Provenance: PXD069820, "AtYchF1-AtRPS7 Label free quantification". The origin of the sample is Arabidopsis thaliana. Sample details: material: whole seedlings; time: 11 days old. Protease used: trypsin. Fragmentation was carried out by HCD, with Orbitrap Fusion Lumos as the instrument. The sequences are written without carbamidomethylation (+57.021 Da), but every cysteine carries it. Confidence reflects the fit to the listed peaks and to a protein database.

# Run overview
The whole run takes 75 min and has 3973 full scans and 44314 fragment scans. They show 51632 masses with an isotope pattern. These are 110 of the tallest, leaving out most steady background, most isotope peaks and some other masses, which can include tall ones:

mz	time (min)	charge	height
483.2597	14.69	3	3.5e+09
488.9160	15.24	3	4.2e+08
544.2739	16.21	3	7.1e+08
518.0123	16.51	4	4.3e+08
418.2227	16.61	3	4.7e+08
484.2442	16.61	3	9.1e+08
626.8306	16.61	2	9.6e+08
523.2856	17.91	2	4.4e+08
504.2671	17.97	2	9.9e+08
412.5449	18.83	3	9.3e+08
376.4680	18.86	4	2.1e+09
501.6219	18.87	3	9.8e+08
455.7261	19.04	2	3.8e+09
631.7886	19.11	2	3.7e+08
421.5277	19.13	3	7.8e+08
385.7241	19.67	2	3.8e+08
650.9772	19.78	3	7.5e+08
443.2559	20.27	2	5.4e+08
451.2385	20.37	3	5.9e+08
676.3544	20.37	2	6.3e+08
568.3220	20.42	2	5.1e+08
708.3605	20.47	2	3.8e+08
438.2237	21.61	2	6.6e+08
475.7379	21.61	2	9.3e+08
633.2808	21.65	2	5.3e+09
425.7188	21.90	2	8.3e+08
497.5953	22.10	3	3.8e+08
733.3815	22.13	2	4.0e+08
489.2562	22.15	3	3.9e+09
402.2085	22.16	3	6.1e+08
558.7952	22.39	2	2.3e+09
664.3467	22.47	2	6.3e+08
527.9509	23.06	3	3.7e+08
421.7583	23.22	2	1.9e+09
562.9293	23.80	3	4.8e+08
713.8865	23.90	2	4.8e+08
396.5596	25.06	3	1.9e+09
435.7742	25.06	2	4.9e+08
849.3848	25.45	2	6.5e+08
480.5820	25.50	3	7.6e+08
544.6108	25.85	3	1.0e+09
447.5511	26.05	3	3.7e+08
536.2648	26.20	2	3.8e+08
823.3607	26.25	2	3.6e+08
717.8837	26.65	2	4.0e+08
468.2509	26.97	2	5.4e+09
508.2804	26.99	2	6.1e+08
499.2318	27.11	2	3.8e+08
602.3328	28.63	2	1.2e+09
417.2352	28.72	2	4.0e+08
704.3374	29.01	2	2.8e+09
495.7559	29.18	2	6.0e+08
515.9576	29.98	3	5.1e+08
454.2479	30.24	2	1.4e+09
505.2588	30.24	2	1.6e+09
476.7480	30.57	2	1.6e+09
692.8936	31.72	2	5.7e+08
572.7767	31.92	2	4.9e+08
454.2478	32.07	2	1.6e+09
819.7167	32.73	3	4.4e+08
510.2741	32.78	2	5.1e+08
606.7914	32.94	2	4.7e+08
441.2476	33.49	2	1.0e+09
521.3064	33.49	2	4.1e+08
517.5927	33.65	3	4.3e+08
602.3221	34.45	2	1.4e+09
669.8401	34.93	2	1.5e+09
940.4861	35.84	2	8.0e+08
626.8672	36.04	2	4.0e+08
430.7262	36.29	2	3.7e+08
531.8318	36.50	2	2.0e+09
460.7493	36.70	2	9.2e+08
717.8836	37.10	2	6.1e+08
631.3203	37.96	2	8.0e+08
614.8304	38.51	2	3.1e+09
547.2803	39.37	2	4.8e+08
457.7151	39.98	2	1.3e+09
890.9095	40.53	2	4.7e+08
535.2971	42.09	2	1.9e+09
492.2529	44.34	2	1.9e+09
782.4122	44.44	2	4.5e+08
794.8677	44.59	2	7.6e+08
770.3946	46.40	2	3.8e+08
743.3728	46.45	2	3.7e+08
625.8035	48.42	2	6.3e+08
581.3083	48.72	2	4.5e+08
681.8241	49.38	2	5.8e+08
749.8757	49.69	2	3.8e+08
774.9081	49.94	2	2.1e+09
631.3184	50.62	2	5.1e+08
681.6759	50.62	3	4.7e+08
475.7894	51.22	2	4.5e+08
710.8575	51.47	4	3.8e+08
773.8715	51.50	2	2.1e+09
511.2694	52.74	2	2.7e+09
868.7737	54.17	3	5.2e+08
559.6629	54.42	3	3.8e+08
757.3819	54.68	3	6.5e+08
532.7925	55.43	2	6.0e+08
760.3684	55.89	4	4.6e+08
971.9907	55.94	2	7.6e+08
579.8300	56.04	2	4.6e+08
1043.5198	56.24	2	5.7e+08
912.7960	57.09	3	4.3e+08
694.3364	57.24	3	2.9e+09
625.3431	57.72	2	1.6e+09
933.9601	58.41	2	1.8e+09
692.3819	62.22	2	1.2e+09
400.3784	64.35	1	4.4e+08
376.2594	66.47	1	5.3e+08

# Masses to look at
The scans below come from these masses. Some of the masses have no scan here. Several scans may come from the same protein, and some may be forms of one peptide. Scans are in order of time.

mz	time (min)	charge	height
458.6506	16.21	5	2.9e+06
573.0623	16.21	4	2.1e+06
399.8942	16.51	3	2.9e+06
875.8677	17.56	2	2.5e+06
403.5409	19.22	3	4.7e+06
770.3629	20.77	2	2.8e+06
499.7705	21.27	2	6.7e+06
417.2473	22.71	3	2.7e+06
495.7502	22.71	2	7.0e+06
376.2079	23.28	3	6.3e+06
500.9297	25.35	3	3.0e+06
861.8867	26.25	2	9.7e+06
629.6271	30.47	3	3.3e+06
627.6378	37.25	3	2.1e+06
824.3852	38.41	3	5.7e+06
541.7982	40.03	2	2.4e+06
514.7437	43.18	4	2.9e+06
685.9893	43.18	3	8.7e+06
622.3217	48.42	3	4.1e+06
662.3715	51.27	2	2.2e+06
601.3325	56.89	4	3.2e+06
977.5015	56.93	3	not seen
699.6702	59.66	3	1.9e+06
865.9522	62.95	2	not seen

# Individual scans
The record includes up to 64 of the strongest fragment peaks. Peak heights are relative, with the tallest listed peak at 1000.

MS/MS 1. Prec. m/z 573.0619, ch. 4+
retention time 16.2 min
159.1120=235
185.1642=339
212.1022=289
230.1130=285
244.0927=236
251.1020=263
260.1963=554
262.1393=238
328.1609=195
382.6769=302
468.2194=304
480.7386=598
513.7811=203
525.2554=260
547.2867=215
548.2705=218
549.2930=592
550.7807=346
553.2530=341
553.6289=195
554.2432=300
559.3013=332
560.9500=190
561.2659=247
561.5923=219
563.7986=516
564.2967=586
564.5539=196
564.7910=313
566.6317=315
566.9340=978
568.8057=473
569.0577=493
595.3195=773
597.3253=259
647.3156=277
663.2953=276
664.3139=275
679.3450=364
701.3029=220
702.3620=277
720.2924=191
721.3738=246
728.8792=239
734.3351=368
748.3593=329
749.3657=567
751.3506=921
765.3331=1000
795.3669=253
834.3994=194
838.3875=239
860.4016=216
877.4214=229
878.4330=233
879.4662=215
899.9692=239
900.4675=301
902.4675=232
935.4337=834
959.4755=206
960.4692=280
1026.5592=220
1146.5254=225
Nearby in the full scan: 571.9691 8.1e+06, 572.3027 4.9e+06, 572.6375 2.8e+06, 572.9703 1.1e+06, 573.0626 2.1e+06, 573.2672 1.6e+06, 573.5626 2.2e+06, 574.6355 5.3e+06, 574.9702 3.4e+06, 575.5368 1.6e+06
Proposed sequence: KFSKPYVDQVATTTKPHVDK, 90%
Source protein: hypothetical protein (AT9943_LOCUS17204, A0A7G2F590)
Annotated peaks: 262.14 = y2 +DK, 595.32 = y5 +PHV, 1026.56 = y9, 513.78 = y9 2+, 899.97 = y16 2+, 547.29 = b9 2+, 568.81 = parent-NH3 4+, 569.06 = parent-NH3 4+ isotope, 900.47 = y16 2+ isotope

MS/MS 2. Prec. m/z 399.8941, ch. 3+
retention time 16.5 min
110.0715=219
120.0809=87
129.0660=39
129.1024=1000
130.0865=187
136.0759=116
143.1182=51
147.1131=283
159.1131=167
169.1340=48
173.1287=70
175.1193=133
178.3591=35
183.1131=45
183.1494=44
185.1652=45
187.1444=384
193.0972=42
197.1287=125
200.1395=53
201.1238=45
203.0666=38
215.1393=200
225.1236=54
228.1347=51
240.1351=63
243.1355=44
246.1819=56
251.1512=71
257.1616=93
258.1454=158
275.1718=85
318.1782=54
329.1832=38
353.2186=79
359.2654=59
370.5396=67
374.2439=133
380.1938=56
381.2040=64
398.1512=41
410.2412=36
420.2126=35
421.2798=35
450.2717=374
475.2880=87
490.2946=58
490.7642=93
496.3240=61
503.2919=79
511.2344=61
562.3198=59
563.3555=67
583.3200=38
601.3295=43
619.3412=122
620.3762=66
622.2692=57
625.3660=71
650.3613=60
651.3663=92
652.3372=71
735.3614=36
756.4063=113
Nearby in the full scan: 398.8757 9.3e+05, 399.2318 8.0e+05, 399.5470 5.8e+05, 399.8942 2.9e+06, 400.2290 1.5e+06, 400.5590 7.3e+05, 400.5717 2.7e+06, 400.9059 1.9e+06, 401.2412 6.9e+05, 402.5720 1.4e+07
Proposed sequence: AKELMEHLVK, 99%
Source protein: Probable phosphoglucomutase, cytoplasmic 1 (At1g23190, O49299)
Annotated peaks: 147.11 = y1 +K, 246.18 = y2 +V, 359.27 = y3 +L, 496.32 = y4 +H, 625.37 = y5 +E, 756.41 = y6 +M, 200.14 = b2 +AK, 329.18 = b3 +E, 420.21 = b7 2+, 129.10 = y1-H2O, 130.09 = y1-NH3, 490.76 = y8-H2O 2+, 183.11 = b2-NH3, 380.19 = EHL internal, 398.15 = MEH internal, 511.23 = LMEH internal, 110.07 = immonium H

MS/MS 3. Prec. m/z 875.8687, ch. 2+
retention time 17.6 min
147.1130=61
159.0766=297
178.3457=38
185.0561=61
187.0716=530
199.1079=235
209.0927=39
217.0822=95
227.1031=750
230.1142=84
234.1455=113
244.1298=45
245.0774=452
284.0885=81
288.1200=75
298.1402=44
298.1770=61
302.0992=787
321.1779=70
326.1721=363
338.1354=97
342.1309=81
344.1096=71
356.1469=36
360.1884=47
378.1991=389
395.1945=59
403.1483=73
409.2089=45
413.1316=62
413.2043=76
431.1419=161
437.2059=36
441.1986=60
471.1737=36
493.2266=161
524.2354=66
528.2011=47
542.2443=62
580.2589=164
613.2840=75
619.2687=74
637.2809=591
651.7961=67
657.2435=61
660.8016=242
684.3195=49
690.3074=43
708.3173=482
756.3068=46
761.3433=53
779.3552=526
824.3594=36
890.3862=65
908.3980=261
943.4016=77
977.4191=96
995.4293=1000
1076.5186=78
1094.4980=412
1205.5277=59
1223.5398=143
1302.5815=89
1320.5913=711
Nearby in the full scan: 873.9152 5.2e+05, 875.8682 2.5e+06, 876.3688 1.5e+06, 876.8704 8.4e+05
Proposed sequence: DADEPEVSEAAGSDGSSK, 99%
Source protein: hypothetical protein (AT9943_LOCUS17204, A0A7G2F590)
Annotated peaks: 147.11 = y1 +K, 234.15 = y2 +S, 321.18 = y3 +S, 378.20 = y4 +G, 493.23 = y5 +D, 580.26 = y6 +S, 637.28 = y7 +G, 708.32 = y8 +A, 779.36 = y9 +A, 908.40 = y10 +E, 995.43 = y11 +S, 1094.50 = y12 +V, 1223.54 = y13 +E, 1320.59 = y14 +P, 660.80 = y14 2+, 187.07 = b2 +DA, 302.10 = b3 +D, 431.14 = b4 +E, 657.24 = b6 +PE, 756.31 = b7 +V, 360.19 = y4-H2O, 619.27 = y7-H2O, 690.31 = y8-H2O, 761.34 = y9-H2O, 890.39 = y10-H2O, 977.42 = y11-H2O, 1205.53 = y13-H2O, 1302.58 = y14-H2O, 651.80 = y14-H2O 2+, 284.09 = b3-H2O, 413.13 = b4-H2O, 159.08 = a2, 403.15 = a4, 199.11 = EP-CO internal, 209.09 = EP-H2O internal, 217.08 = SE internal, 227.10 = EP internal, 245.08 = DE internal, 288.12 = SEA internal, 326.17 = PEV internal, 338.14 = EPE-H2O internal, 342.13 = DEP internal, 356.15 = EPE internal, 413.20 = PEVS internal, 471.17 = DEPE internal, 542.24 = PEVSE internal, 613.28 = PEVSEA internal

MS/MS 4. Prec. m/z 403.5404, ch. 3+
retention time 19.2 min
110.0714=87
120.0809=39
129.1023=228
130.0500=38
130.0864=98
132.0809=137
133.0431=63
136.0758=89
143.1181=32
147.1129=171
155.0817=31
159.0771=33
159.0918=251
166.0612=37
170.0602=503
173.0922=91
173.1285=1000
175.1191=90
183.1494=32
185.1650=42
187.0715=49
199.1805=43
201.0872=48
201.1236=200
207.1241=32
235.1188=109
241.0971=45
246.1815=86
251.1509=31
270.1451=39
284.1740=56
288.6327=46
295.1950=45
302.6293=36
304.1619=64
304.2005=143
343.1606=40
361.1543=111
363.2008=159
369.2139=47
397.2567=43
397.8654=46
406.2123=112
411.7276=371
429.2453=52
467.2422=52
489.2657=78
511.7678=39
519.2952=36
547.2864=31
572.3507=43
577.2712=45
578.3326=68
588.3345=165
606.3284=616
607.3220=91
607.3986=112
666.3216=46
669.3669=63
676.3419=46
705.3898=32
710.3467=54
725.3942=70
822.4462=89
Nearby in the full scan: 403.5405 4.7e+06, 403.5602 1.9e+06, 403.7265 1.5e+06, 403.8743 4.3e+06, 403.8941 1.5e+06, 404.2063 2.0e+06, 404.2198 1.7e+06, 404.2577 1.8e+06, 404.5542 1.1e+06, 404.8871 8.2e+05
Proposed sequence: WAEPHVENVK, 99%
Source protein: hypothetical protein (AT9943_LOCUS17204, A0A7G2F590)
Annotated peaks: 147.11 = y1 +K, 246.18 = y2 +V, 489.27 = y4 +EN, 588.33 = y5 +V, 725.39 = y6 +H, 363.20 = y6 2+, 822.45 = y7 +P, 411.73 = y7 2+, 511.77 = y9 2+ +AE, 129.10 = y1-H2O, 130.09 = y1-NH3, 467.24 = y8-H2O 2+, 397.87 = parent-NH3 3+, 343.16 = VEN internal, 577.27 = PHVEN internal, 676.34 = PHVENV internal, 110.07 = immonium H, 159.09 = immonium W

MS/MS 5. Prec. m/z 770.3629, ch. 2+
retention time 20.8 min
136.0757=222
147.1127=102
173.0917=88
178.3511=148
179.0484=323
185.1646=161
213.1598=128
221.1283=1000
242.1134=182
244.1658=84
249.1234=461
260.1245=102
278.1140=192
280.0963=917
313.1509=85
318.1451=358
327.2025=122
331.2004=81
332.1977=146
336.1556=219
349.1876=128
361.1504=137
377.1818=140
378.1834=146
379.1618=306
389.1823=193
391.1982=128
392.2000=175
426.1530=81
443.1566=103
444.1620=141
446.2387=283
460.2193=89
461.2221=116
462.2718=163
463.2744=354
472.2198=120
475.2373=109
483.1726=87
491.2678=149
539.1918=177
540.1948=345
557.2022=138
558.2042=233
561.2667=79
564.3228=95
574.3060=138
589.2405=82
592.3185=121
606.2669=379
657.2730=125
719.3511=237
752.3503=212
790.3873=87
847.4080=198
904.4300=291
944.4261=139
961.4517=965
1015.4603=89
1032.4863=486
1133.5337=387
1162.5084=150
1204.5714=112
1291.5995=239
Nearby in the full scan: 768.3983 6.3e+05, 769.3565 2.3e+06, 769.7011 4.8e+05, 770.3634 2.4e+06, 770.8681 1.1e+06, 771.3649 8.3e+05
Proposed sequence: TFSATAGGGALCNGQK, 99%
Source protein: Phosphatase IMPL1, chloroplastic (IMPL1, Q94F00)
Annotated peaks: 147.11 = y1 +K, 446.24 = y4 +NGQ, 606.27 = y5 +C, 719.35 = y6 +L, 790.39 = y7 +A, 847.41 = y8 +G, 904.43 = y9 +G, 961.45 = y10 +G, 1032.49 = y11 +A, 1133.53 = y12 +T, 1204.57 = y13 +A, 1291.60 = y14 +S, 249.12 = b2 +TF, 336.16 = b3 +S, 589.24 = y5-NH3, 944.43 = y10-NH3, 1015.46 = y11-NH3, 318.15 = b3-H2O, 389.18 = b4-H2O, 561.27 = b6-H2O, 221.13 = a2, 173.09 = AT internal, 242.11 = SAT-H2O internal, 260.12 = SAT internal

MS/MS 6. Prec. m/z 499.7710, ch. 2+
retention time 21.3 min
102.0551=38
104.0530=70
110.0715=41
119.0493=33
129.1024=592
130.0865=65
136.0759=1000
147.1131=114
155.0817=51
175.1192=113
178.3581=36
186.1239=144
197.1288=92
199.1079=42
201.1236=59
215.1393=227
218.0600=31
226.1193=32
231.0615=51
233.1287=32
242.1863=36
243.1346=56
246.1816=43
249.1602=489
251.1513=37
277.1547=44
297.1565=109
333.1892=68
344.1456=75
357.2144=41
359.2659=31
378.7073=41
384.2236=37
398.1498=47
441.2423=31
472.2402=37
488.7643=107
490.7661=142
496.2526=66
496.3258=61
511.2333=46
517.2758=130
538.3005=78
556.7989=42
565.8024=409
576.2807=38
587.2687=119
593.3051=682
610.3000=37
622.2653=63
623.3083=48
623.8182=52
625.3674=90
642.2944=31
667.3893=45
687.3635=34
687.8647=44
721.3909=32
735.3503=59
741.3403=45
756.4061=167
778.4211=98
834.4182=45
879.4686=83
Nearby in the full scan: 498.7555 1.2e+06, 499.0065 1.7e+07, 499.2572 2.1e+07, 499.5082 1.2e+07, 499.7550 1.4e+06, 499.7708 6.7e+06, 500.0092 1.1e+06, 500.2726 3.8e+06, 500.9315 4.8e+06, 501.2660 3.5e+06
Relative to scan 2, this peptide measures about 199.13 Da lighter. Shared peaks include scan 2's y1, y2, y3, y4, y5 and y6.
Proposed sequence: ELMEHLVK, 99%
Source protein: Probable phosphoglucomutase, cytoplasmic 1 (At1g23190, O49299)
Annotated peaks: 147.11 = y1 +K, 246.18 = y2 +V, 359.27 = y3 +L, 496.33 = y4 +H, 625.37 = y5 +E, 756.41 = y6 +M, 378.71 = y6 2+, 243.13 = b2 +EL, 129.10 = y1-H2O, 130.09 = y1-NH3, 622.27 = b5-H2O, 735.35 = b6-H2O, 834.42 = b7-H2O, 102.06 = a1, 215.14 = a2, 490.77 = parent-H2O 2+, 104.05 = immonium M, 110.07 = immonium H
Probable second peptide in the scan: YIDDLKDPGPTGKPYSAR [z=4] - 175.12 = y1, 277.15 = b2, 333.19 = y3, 496.25 = y4, 593.31 = y5, 778.42 = y7, 879.47 = y8

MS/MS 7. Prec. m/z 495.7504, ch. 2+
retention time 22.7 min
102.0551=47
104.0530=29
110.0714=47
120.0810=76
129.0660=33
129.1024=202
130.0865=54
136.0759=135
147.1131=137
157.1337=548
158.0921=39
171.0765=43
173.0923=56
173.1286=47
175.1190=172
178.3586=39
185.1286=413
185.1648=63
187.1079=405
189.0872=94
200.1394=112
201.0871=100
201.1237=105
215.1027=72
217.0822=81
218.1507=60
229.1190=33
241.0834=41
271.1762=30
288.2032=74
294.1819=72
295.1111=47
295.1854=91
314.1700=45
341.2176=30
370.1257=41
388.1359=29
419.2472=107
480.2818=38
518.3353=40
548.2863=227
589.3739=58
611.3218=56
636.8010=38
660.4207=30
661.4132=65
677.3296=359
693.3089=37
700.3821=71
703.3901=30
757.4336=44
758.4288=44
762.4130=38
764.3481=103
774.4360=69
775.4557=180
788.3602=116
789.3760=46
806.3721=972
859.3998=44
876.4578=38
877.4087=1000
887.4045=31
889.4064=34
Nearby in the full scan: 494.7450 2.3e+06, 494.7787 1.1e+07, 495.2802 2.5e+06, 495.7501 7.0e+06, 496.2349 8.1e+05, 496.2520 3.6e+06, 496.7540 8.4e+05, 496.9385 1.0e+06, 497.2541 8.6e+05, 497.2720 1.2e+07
Proposed sequence: IAEEEMLR, 98%
Source protein: hypothetical protein (AT9943_LOCUS17204, A0A7G2F590)
Annotated peaks: 175.12 = y1 +R, 288.20 = y2 +L, 419.25 = y3 +M, 548.29 = y4 +E, 677.33 = y5 +E, 806.37 = y6 +E, 877.41 = y7 +A, 185.13 = b2 +IA, 314.17 = b3 +E, 158.09 = y1-NH3, 271.18 = y2-NH3, 788.36 = y6-H2O, 859.40 = y7-H2O, 157.13 = a2, 173.09 = AE-CO internal, 201.09 = AE internal, 370.13 = EEE-H2O internal, 388.14 = EEE internal, 102.06 = immonium E, 104.05 = immonium M

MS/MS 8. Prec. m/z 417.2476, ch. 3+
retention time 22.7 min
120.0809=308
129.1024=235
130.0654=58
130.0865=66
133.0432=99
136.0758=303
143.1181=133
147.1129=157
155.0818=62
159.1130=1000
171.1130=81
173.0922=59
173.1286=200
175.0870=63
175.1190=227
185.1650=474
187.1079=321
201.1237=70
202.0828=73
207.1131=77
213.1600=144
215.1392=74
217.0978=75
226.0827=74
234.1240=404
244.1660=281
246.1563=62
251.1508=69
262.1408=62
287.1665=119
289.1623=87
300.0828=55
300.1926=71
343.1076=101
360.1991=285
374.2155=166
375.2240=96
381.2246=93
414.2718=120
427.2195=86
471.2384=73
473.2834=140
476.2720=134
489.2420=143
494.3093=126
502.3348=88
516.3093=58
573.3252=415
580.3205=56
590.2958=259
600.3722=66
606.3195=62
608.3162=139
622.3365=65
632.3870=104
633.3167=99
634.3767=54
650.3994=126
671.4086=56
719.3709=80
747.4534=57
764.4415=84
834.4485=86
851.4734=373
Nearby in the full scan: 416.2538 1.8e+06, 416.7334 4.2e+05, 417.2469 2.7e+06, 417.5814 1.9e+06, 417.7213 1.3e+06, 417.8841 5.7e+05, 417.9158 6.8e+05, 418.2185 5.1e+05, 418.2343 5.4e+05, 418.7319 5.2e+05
Proposed sequence: SVLVSNGVLHPK, 99%
Source protein: Phosphatase IMPL1, chloroplastic (IMPL1, Q94F00)
Annotated peaks: 147.11 = y1 +K, 244.17 = y2 +P, 381.22 = y3 +H, 494.31 = y4 +L, 650.40 = y6 +GV, 764.44 = y7 +N, 851.47 = y8 +S, 187.11 = b2 +SV, 300.19 = b3 +L, 129.10 = y1-H2O, 130.09 = y1-NH3, 374.22 = y7-NH3 2+, 834.45 = y8-NH3, 159.11 = a2

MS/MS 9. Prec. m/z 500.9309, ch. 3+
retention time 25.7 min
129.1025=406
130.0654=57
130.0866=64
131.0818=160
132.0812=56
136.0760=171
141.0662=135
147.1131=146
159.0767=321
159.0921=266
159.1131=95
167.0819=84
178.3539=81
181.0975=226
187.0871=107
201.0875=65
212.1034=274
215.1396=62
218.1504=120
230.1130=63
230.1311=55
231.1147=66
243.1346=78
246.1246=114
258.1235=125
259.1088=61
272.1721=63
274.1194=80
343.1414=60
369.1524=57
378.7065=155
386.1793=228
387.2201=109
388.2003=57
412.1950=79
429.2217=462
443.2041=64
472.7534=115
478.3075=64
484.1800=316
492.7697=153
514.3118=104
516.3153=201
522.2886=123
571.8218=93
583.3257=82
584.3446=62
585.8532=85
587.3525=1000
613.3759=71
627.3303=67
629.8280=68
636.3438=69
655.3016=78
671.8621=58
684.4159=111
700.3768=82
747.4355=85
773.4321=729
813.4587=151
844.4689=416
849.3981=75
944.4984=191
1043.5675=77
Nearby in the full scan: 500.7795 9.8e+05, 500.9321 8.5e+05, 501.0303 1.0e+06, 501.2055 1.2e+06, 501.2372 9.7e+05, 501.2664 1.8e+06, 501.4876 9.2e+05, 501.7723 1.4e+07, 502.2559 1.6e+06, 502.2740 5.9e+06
Proposed sequence: TGAEVVMEAVNKPR, 90%
Source protein: Phosphatase IMPL1, chloroplastic (IMPL1, Q94F00)
Annotated peaks: 272.17 = y2 +PR, 514.31 = y4 +NK, 613.38 = y5 +V, 684.42 = y6 +A, 813.46 = y7 +E, 944.50 = y8 +M, 472.75 = y8 2+, 1043.57 = y9 +V, 522.29 = y9 2+, 571.82 = y10 2+ +V, 636.34 = y11 2+ +E, 671.86 = y12 2+ +A, 700.38 = y13 2+ +G, 159.08 = b2 +TG, 230.11 = b3 +A, 141.07 = b2-H2O, 212.10 = b3-H2O, 131.08 = a2
Probable second peptide in the scan: GTAWANAIAK [z=2] - 147.11 = y1, 218.15 = y2, 516.32 = y5, 587.35 = y6, 773.43 = y7, 844.47 = y8

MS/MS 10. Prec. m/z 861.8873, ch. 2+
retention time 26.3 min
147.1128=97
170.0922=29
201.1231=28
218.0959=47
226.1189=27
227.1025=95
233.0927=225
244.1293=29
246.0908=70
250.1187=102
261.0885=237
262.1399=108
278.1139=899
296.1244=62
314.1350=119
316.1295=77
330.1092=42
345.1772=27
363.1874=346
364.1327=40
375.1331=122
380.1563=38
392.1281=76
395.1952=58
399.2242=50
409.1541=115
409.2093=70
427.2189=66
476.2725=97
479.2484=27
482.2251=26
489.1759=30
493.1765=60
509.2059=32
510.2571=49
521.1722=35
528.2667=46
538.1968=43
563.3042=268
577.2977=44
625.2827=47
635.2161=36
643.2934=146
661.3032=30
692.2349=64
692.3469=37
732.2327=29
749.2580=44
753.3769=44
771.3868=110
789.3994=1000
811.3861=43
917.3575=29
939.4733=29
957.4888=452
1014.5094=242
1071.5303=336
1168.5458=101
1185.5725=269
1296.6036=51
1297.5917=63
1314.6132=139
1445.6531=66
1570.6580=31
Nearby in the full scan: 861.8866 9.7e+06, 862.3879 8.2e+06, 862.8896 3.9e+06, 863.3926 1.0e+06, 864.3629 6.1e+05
Proposed sequence: YNMENGGPAPESITDK, 99%
Source protein: Probable phosphoglucomutase, cytoplasmic 1 (At1g23190, O49299) (or a close relative)
Annotated peaks: 147.11 = y1 +K, 262.14 = y2 +D, 363.19 = y3 +T, 476.27 = y4 +I, 563.30 = y5 +S, 692.35 = y6 +E, 789.40 = y7 +P, 957.49 = y9 +PA, 479.25 = y9 2+, 1014.51 = y10 +G, 1071.53 = y11 +G, 1185.57 = y12 +N, 1314.61 = y13 +E, 1445.65 = y14 +M, 278.11 = b2 +YN, 409.15 = b3 +M, 538.20 = b4 +E, 244.13 = y2-H2O, 345.18 = y3-H2O, 771.39 = y7-H2O, 939.47 = y9-H2O, 1168.55 = y12-NH3, 1296.60 = y13-H2O, 1297.59 = y13-NH3, 261.09 = b2-NH3, 392.13 = b3-NH3, 521.17 = b4-NH3, 635.22 = b5-NH3, 692.23 = b6-NH3, 749.26 = b7-NH3, 250.12 = a2, 201.12 = SI internal, 218.10 = NM-CO internal, 226.12 = GPA internal, 227.10 = PE internal, 246.09 = NM internal, 296.12 = PES-H2O internal, 314.14 = PES internal, 375.13 = NME internal, 395.20 = PAPE internal, 427.22 = PESI internal, 482.23 = PAPES internal, 489.18 = NMEN internal, 528.27 = PESIT internal, 643.29 = PESITD internal

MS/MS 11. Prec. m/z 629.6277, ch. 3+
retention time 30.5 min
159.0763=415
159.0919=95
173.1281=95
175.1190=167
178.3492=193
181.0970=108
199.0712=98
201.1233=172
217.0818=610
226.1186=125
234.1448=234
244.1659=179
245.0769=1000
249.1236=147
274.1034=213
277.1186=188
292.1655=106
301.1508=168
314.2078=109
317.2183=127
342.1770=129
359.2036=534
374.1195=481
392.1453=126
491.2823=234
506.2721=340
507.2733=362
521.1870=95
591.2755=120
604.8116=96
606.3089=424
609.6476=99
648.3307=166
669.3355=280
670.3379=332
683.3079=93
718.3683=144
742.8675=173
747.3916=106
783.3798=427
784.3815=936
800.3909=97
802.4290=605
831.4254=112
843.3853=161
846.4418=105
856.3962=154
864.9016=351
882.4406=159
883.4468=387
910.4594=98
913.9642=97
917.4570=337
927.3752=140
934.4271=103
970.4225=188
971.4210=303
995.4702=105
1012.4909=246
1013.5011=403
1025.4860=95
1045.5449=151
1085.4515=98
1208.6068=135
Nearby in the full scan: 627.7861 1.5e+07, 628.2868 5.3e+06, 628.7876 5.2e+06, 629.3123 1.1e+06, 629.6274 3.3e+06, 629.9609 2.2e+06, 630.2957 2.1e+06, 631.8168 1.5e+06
Proposed sequence: SADEFEYKDPVDGSISK, 99%
Source protein: Probable phosphoglucomutase, cytoplasmic 1 (At1g23190, O49299)
Annotated peaks: 234.14 = y2 +SK, 491.28 = y5 +GSI, 606.31 = y6 +D, 802.43 = y8 +PV, 917.46 = y9 +D, 1045.54 = y10 +K, 1208.61 = y11 +Y, 604.81 = y11 2+, 669.34 = y12 2+ +E, 742.87 = y13 2+ +F, 864.90 = y15 2+ +DE, 159.08 = b2 +SA, 274.10 = b3 +D, 970.42 = b8, 1085.45 = b9 +D, 856.40 = y15-NH3 2+, 392.15 = DEF internal, 521.19 = DEFE internal

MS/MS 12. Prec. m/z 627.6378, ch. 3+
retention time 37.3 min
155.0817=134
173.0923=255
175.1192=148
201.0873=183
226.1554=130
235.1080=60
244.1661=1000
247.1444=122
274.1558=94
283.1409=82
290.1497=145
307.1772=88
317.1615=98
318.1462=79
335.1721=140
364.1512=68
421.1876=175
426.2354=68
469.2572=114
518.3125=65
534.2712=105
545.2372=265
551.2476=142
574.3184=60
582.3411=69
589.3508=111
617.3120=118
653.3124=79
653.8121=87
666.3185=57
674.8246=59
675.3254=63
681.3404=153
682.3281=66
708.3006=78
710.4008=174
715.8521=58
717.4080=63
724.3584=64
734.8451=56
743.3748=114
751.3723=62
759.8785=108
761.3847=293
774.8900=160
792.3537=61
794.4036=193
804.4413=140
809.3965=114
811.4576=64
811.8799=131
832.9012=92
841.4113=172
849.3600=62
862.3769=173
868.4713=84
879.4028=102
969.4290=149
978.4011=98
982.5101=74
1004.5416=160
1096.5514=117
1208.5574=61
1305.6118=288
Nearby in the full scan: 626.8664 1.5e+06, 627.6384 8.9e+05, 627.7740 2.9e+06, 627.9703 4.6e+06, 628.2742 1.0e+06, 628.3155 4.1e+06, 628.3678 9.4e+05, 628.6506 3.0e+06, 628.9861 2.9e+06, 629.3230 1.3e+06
Proposed sequence: EHFTNYGEVSQAIVMR, 90%
Source protein: Heterogeneous nuclear ribonucleoprotein 1 (RNP1, Q8W034)
Annotated peaks: 175.12 = y1 +R, 518.31 = y4 +IVM, 589.35 = y5 +A, 717.41 = y6 +Q, 804.44 = y7 +S, 849.36 = b7, 978.40 = b8 +E, 675.33 = y12-NH3 2+
Probable second peptide in the scan: AEYAVDHNNGTGALFFR [z=3] - 201.09 = b2, 364.15 = b3, 469.26 = y3, 582.34 = y4, 710.40 = y6, 868.47 = y8, 982.51 = y9, 1096.55 = y10

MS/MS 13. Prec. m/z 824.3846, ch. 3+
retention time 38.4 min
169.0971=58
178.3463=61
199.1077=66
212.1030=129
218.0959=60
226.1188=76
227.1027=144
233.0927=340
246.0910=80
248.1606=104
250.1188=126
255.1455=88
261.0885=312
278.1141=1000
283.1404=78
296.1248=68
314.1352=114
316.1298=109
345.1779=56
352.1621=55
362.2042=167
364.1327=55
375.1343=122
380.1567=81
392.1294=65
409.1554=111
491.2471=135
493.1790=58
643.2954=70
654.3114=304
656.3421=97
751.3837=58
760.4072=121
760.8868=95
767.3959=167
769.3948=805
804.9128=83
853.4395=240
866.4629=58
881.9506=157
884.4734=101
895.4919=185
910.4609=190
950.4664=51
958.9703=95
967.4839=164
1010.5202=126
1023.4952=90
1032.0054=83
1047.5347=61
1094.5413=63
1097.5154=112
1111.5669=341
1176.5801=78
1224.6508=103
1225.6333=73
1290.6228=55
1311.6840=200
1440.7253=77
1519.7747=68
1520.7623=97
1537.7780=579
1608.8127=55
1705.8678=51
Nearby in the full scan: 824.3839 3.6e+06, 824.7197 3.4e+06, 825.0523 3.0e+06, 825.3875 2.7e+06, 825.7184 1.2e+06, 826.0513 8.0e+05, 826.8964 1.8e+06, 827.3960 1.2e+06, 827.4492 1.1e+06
Compared with scan 10, this peptide measures about 748.37 Da heavier. Recurring here: that scan's b2 and b3. Shifted by that mass: that scan's y1 to 895.49 (y7 here), y2 to 1010.52 (y8 here), y3 to 1111.57 (y9 here), y4 to 1224.65 (y10 here), y5 to 1311.68 (y11 here).
Proposed sequence: YNMENGGPAPESITDKIYENTK, 99%
Source protein: Probable phosphoglucomutase, cytoplasmic 1 (At1g23190, O49299) (or a close relative)
Annotated peaks: 248.16 = y2 +TK, 362.20 = y3 +N, 491.25 = y4 +E, 654.31 = y5 +Y, 767.40 = y6 +I, 895.49 = y7 +K, 1010.52 = y8 +D, 1111.57 = y9 +T, 1224.65 = y10 +I, 1311.68 = y11 +S, 656.34 = y11 2+, 1440.73 = y12 +E, 1537.78 = y13 +P, 769.39 = y13 2+, 1608.81 = y14 +A, 804.91 = y14 2+, 1705.87 = y15 +P, 853.44 = y15 2+, 881.95 = y16 2+ +G, 910.46 = y17 2+ +G, 967.48 = y18 2+ +N, 1032.01 = y19 2+ +E, 1097.52 = y20 2+ +M, 278.11 = b2 +YN, 409.16 = b3 +M, 345.18 = y3-NH3, 1094.54 = y9-NH3, 1519.77 = y13-H2O, 1520.76 = y13-NH3, 760.89 = y13-NH3 2+, 958.97 = y18-NH3 2+, 1023.50 = y19-NH3 2+, 261.09 = b2-NH3, 392.13 = b3-NH3, 250.12 = a2, 169.10 = PA internal, 199.11 = PE-CO internal, 212.10 = GGP internal, 218.10 = NM-CO internal, 226.12 = GPA internal, 227.10 = PE internal, 246.09 = NM internal, 283.14 = GGPA internal, 296.12 = PES-H2O internal, 314.14 = PES internal, 375.13 = NME internal, 643.30 = PESITD internal

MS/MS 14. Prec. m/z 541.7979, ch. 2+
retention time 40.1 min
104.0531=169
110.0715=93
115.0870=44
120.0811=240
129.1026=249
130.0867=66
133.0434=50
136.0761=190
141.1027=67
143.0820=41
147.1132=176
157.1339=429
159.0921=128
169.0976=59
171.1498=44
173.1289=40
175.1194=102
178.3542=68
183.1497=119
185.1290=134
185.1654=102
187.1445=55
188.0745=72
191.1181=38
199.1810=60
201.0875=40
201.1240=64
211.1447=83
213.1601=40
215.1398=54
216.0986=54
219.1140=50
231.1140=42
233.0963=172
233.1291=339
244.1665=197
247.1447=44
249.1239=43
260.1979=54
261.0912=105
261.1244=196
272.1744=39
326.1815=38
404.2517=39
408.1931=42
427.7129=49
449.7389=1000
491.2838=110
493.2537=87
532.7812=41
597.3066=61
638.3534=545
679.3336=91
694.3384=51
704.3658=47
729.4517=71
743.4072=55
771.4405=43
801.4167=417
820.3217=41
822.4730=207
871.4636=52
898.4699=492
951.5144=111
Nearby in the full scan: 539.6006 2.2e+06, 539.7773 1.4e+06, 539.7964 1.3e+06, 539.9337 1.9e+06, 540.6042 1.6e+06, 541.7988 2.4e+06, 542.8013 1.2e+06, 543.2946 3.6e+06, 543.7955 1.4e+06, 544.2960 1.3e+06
Proposed sequence: AIPYFSSGLK, 99%
Source protein: Probable phosphoglucomutase, cytoplasmic 1 (At1g23190, O49299) (or a close relative)
Annotated peaks: 147.11 = y1 +K, 260.20 = y2 +L, 404.25 = y4 +SG, 491.28 = y5 +S, 638.35 = y6 +F, 801.42 = y7 +Y, 898.47 = y8 +P, 449.74 = y8 2+, 185.13 = b2 +AI, 129.10 = y1-H2O, 130.09 = y1-NH3, 157.13 = a2, 183.15 = IP-CO internal, 211.14 = IP internal, 233.13 = PY-CO internal, 261.12 = PY internal, 408.19 = PYF internal, 120.08 = immonium F, 136.08 = immonium Y

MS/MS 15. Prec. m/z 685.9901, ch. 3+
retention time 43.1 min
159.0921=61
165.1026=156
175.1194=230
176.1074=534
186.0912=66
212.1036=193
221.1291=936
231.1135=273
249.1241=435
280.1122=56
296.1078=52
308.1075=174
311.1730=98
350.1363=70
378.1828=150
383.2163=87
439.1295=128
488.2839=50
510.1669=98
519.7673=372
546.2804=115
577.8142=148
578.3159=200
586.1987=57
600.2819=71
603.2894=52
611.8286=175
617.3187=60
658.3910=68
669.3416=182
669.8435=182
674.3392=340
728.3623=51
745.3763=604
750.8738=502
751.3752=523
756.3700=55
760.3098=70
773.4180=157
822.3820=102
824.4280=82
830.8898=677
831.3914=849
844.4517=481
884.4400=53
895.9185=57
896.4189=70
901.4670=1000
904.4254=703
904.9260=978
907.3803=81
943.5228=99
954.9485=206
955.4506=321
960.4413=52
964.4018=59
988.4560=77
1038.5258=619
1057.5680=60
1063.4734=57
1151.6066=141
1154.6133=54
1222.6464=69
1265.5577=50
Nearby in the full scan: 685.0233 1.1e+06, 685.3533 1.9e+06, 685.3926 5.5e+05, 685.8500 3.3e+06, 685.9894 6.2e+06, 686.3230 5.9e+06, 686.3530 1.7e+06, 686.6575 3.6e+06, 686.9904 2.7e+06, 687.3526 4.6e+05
Proposed sequence: FTFCYDALHGVAGAYAHR, 99%
Source protein: Probable phosphoglucomutase, cytoplasmic 1 (At1g23190, O49299) (or a close relative)
Annotated peaks: 175.12 = y1 +R, 383.22 = y3 +AH, 546.28 = y4 +Y, 617.32 = y5 +A, 674.34 = y6 +G, 745.38 = y7 +A, 844.45 = y8 +V, 901.47 = y9 +G, 1038.53 = y10 +H, 519.77 = y10 2+, 1151.61 = y11 +L, 1222.65 = y12 +A, 611.83 = y12 2+, 669.34 = y13 2+ +D, 750.87 = y14 2+ +Y, 830.89 = y15 2+ +C, 904.43 = y16 2+ +F, 603.29 = y16 3+, 954.95 = y17 2+ +T, 249.12 = b2 +FT, 884.44 = y9-NH3, 822.38 = y15-NH3 2+, 895.92 = y16-NH3 2+, 231.11 = b2-H2O, 378.18 = b3-H2O, 221.13 = a2, 280.11 = FC-CO internal, 308.11 = FC internal, 350.14 = YDA internal, 439.13 = CYD internal, 510.17 = CYDA internal, 586.20 = FCYD internal, 669.84 = y13 2+ isotope, 751.38 = y14 2+ isotope, 831.39 = y15 2+ isotope, 896.42 = y16-NH3 2+ isotope, 904.93 = y16 2+ isotope, 955.45 = y17 2+ isotope

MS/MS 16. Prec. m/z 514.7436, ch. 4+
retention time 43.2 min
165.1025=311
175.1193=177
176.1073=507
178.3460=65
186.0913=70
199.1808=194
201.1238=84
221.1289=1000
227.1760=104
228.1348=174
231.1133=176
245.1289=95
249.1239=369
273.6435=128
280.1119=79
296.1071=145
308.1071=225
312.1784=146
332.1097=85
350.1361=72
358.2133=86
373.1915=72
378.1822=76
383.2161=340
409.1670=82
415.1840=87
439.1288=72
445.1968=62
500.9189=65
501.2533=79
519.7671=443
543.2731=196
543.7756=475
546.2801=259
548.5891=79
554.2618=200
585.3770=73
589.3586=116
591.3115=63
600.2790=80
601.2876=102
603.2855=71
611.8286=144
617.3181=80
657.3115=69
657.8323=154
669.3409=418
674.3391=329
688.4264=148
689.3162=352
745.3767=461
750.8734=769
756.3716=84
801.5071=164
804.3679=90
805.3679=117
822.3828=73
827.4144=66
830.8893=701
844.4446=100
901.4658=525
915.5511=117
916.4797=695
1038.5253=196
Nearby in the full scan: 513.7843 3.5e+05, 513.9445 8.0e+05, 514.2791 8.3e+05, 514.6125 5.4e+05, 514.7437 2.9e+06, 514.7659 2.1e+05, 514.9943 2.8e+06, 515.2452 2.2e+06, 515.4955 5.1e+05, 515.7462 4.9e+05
The same neutral mass as scan 15, at another charge and at about the same time. Recurring here: scan 15's y9, y10, y10 2+, y12 2+, y13 2+, y14 2+, y15 2+ and y16 3+.
Proposed sequence: FTFCYDALHGVAGAYAHR, 99%
Source protein: Probable phosphoglucomutase, cytoplasmic 1 (At1g23190, O49299) (or a close relative)
Annotated peaks: 175.12 = y1 +R, 312.18 = y2 +H, 383.22 = y3 +A, 546.28 = y4 +Y, 273.64 = y4 2+, 617.32 = y5 +A, 674.34 = y6 +G, 745.38 = y7 +A, 373.19 = y7 2+, 844.44 = y8 +V, 901.47 = y9 +G, 1038.53 = y10 +H, 519.77 = y10 2+, 611.83 = y12 2+ +AL, 669.34 = y13 2+ +D, 750.87 = y14 2+ +Y, 500.92 = y14 3+, 830.89 = y15 2+ +C, 554.26 = y15 3+, 603.29 = y16 3+ +F, 249.12 = b2 +FT, 657.31 = y6-NH3, 827.41 = y8-NH3, 822.38 = y15-NH3 2+, 231.11 = b2-H2O, 378.18 = b3-H2O, 221.13 = a2, 280.11 = FC-CO internal, 308.11 = FC internal, 350.14 = YDA internal, 439.13 = CYD internal, 501.25 = y14 3+ isotope
Probable second peptide in the scan: INIVTEIVK [z=2] - 228.13 = b2, 589.36 = y5, 688.43 = y6, 801.51 = y7, 915.55 = y8

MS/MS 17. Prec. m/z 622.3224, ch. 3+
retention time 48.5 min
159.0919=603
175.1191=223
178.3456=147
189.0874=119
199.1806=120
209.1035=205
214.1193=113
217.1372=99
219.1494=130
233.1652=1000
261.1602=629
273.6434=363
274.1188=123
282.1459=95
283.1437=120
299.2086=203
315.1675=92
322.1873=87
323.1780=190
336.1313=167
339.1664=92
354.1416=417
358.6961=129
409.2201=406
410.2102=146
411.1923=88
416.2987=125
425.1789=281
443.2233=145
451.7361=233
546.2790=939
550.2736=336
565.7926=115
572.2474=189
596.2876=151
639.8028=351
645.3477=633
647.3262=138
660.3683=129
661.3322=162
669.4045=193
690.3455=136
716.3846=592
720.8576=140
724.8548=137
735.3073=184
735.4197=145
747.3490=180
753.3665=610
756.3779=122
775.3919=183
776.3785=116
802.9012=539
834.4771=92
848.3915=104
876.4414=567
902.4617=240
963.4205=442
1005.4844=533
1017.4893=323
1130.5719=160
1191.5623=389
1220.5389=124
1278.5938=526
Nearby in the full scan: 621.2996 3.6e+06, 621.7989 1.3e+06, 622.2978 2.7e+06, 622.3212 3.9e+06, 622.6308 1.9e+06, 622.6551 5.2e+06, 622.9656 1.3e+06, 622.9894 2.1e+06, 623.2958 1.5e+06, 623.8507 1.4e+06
Proposed sequence: LFVGGISWETDEDKLR, 99%
Source protein: Heterogeneous nuclear ribonucleoprotein 1 (RNP1, Q8W034)
Annotated peaks: 175.12 = y1 +R, 416.30 = y3 +KL, 660.37 = y5 +ED, 775.39 = y6 +D, 876.44 = y7 +T, 1005.48 = y8 +E, 1191.56 = y9 +W, 596.29 = y9 2+, 1278.59 = y10 +S, 639.80 = y10 2+, 724.85 = y12 2+ +GI, 753.37 = y13 2+ +G, 802.90 = y14 2+ +V, 261.16 = b2 +LF, 233.17 = a2, 214.12 = VGG internal, 315.17 = GGIS internal, 159.09 = immonium W
Probable second peptide in the scan: SEHAFYLDWAVHSFR [z=3] - 322.19 = y2, 354.14 = b3, 409.22 = y3, 425.18 = b4, 546.28 = y4, 572.25 = b5, 645.35 = y5, 716.38 = y6, 735.31 = b6, 848.39 = b7, 902.46 = y7, 963.42 = b8, 1017.49 = y8, 1130.57 = y9, 1220.54 = b10

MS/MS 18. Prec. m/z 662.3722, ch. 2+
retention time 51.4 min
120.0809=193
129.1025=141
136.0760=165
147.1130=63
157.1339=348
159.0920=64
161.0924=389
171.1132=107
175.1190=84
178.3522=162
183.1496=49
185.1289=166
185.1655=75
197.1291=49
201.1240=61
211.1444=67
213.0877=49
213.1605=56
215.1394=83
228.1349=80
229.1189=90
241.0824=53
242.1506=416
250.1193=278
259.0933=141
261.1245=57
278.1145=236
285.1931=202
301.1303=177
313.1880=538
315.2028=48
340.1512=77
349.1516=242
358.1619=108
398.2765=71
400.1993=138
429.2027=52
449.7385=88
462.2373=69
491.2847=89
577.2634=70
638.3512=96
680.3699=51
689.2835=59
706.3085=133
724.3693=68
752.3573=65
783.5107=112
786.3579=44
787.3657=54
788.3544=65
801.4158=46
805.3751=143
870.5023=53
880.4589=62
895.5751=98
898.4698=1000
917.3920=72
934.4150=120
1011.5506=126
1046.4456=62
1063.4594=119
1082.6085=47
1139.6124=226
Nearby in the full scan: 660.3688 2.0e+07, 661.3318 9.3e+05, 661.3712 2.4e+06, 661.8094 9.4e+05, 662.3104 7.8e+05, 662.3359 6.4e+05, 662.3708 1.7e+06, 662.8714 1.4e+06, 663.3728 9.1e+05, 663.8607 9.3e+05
Relative to scan 14, the neutral mass is about 241.15 Da heavier. Shared peaks include that scan's b2, y1, y5, y6, y7, y8 and y8 2+.
Proposed sequence: AIGAIPYFSSGLK, 99%
Source protein: Probable phosphoglucomutase, cytoplasmic 1 (At1g23190, O49299)
Annotated peaks: 147.11 = y1 +K, 491.28 = y5, 638.35 = y6 +F, 801.42 = y7 +Y, 898.47 = y8 +P, 449.74 = y8 2+, 1011.55 = y9 +I, 1139.61 = y11 +GA, 185.13 = b2 +AI, 242.15 = b3 +G, 313.19 = b4 +A, 129.10 = y1-H2O, 880.46 = y8-H2O, 157.13 = a2, 285.19 = a4, 171.11 = IG internal, 183.15 = IP-CO internal, 211.14 = IP internal, 261.12 = PY internal, 120.08 = immonium F, 136.08 = immonium Y

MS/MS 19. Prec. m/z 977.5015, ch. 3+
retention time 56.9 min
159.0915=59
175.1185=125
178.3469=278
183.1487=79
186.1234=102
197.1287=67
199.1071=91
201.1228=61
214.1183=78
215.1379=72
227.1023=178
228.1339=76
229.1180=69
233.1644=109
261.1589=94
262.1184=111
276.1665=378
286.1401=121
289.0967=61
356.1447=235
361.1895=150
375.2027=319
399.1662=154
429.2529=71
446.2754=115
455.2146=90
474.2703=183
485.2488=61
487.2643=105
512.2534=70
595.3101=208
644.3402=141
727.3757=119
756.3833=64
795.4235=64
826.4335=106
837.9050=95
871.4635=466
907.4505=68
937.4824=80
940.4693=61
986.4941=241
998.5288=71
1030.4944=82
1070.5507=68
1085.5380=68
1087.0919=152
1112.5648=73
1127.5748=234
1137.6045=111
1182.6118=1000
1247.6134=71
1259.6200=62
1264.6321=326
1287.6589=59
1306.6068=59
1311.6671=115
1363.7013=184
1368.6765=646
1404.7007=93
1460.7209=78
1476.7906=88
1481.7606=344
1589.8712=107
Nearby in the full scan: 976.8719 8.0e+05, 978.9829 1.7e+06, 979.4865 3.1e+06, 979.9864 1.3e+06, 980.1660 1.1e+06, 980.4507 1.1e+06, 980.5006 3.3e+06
Proposed sequence: DSPEEVTPASQTVLLVHGFGASIPHWR, 90%
Source protein: Alpha/beta-Hydrolases superfamily protein (CLD1, F4KBJ3)
Annotated peaks: 175.12 = y1 +R, 595.31 = y4 +PHW, 795.42 = y6 +SI, 1070.55 = y9 +FGA, 1127.57 = y10 +G, 1264.63 = y11 +H, 1363.70 = y12 +V, 1476.79 = y13 +L, 1589.87 = y14 +L, 1087.09 = y20 2+, 1137.60 = y21 2+ +T, 1247.61 = y11-NH3, 159.09 = immonium W
Probable second peptide in the scan: IFNVLGEPVDNLGPVDTR [z=2] - 261.16 = b2, 276.17 = y2, 375.20 = b3, 474.27 = b4, 644.34 = y6, 871.46 = y8, 986.49 = y9, 1182.61 = y11, 1368.68 = y13, 1481.76 = y14

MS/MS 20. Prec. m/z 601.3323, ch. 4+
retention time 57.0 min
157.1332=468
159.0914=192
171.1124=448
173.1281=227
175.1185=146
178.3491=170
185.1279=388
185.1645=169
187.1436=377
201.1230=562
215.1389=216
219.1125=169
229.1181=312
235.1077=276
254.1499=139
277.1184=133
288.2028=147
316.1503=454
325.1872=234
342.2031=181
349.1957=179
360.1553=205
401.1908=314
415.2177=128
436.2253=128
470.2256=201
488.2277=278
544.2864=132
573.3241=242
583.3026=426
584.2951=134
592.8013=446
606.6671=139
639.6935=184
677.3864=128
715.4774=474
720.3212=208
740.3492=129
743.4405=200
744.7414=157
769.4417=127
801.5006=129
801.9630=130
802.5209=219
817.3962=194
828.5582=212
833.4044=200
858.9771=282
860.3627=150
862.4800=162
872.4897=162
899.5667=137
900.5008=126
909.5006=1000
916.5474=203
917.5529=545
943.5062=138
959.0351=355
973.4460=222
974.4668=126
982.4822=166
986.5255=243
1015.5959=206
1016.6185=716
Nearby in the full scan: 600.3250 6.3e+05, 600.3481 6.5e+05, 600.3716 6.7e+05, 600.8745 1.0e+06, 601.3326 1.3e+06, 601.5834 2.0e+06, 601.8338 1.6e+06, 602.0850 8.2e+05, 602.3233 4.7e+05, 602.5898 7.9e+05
Proposed sequence: GLSDLVTDTDKASEAAILEVVKK, 90%
Source protein: Phosphatase IMPL1, chloroplastic (IMPL1, Q94F00)
Annotated peaks: 715.48 = y6, 828.56 = y7 +I, 858.98 = y16 2+, 909.50 = y17 2+ +T, 606.67 = y17 3+, 959.04 = y18 2+ +V, 639.69 = y18 3+, 677.39 = y19 3+ +L, 744.74 = y21 3+ +SD, 171.11 = b2 +GL, 900.50 = y17-H2O 2+, 316.15 = LSD internal, 342.20 = LEV internal, 415.22 = SDLV internal

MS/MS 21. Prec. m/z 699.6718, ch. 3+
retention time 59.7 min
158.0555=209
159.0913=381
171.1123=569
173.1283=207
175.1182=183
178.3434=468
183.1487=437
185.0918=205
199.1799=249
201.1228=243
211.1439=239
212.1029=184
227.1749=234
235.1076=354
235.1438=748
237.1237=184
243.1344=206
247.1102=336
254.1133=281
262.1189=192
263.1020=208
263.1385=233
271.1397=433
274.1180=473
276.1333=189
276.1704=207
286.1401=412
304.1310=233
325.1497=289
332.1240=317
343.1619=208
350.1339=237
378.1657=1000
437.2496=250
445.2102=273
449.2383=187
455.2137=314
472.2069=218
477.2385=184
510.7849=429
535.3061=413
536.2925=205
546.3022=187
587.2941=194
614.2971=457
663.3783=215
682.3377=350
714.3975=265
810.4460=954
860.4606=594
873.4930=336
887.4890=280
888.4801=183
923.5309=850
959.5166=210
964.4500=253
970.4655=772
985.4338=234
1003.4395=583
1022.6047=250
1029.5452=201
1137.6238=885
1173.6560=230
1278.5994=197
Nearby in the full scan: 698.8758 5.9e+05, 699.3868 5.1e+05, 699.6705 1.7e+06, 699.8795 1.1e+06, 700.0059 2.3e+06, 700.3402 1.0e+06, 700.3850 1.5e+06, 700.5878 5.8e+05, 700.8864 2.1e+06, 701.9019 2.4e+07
Proposed sequence: GIDFSLWFKPEDYHTEL, 90%
Source protein: Phosphatase IMPL1, chloroplastic (IMPL1, Q94F00)
Annotated peaks: 1003.44 = y8, 1278.60 = y10 +FK, 171.11 = b2 +GI, 286.14 = b3 +D, 243.13 = y2-H2O, 985.43 = y8-H2O, 159.09 = immonium W
Probable second peptide in the scan: VYDVIFQFIQK [z=2] - 263.14 = b2, 378.17 = b3, 663.38 = y5, 810.45 = y6, 923.53 = y7, 1022.60 = y8, 1137.62 = y9

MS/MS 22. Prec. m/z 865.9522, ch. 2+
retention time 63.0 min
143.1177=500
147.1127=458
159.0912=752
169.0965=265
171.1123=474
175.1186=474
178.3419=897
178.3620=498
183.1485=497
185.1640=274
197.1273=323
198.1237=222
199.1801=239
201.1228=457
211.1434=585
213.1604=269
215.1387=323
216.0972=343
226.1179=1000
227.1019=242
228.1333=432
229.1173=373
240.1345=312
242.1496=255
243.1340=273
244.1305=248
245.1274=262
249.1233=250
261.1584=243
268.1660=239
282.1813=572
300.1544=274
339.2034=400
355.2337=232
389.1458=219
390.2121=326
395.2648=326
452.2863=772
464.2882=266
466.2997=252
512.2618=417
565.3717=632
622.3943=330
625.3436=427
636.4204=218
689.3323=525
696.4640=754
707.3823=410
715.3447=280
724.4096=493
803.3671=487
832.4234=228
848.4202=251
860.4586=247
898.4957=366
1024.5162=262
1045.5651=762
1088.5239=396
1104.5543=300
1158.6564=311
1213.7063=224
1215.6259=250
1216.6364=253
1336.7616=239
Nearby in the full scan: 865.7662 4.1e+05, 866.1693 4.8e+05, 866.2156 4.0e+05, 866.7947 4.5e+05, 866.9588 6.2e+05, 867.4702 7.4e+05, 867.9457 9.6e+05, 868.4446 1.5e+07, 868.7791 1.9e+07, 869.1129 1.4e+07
Proposed sequence: unidentified

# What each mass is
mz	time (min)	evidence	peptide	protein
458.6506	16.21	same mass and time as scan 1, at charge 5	KFSKPYVDQVATTTKPHVDK	hypothetical protein (A0A7G2F590)
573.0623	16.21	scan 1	KFSKPYVDQVATTTKPHVDK	hypothetical protein (A0A7G2F590)
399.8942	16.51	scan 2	AKELMEHLVK	At1g23190
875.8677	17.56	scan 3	DADEPEVSEAAGSDGSSK	hypothetical protein (A0A7G2F590)
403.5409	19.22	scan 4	WAEPHVENVK	hypothetical protein (A0A7G2F590)
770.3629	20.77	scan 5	TFSATAGGGALCNGQK	IMPL1
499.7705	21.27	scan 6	ELMEHLVK	At1g23190
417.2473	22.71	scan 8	SVLVSNGVLHPK	IMPL1
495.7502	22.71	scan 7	IAEEEMLR	hypothetical protein (A0A7G2F590)
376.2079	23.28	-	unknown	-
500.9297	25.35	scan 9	TGAEVVMEAVNKPR	IMPL1
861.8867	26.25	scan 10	YNMENGGPAPESITDK	At1g23190 (or a close relative)
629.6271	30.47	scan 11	SADEFEYKDPVDGSISK	At1g23190
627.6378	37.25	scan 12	EHFTNYGEVSQAIVMR	RNP1
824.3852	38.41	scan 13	YNMENGGPAPESITDKIYENTK	At1g23190 (or a close relative)
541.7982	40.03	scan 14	AIPYFSSGLK	At1g23190 (or a close relative)
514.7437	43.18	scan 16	FTFCYDALHGVAGAYAHR	At1g23190 (or a close relative)
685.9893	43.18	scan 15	FTFCYDALHGVAGAYAHR	At1g23190 (or a close relative)
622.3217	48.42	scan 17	LFVGGISWETDEDKLR	RNP1
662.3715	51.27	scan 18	AIGAIPYFSSGLK	At1g23190
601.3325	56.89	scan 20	GLSDLVTDTDKASEAAILEVVKK	IMPL1
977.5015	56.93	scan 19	DSPEEVTPASQTVLLVHGFGASIPHWR	CLD1
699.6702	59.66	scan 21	GIDFSLWFKPEDYHTEL	IMPL1
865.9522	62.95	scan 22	unknown	-

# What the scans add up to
- Scans 1, 3, 4 and 7: 4 peptides of hypothetical protein (AT9943_LOCUS17204, A0A7G2F590). These scans cover residues 23-40, 179-186, 250-259 and 316-335 of its 437 residues.
- Scans 2, 6, 10, 11, 13, 14, 15, 16 and 18: 8 peptides of Probable phosphoglucomutase, cytoplasmic 1 (At1g23190, O49299). These scans cover residues 137-158, 222-239, 327-339, 458-467 and 491-507 of its 583 residues. 4 of the peptides could also come from a close relative.
- Scans 5, 8, 9, 20 and 21: 5 peptides of Phosphatase IMPL1, chloroplastic (IMPL1, Q94F00). These scans cover residues 97-110, 116-138, 211-226, 328-339 and 355-371 of its 371 residues.
- Scans 12 and 17: 2 peptides of Heterogeneous nuclear ribonucleoprotein 1 (RNP1, Q8W034). These scans cover residues 8-39 of its 411 residues.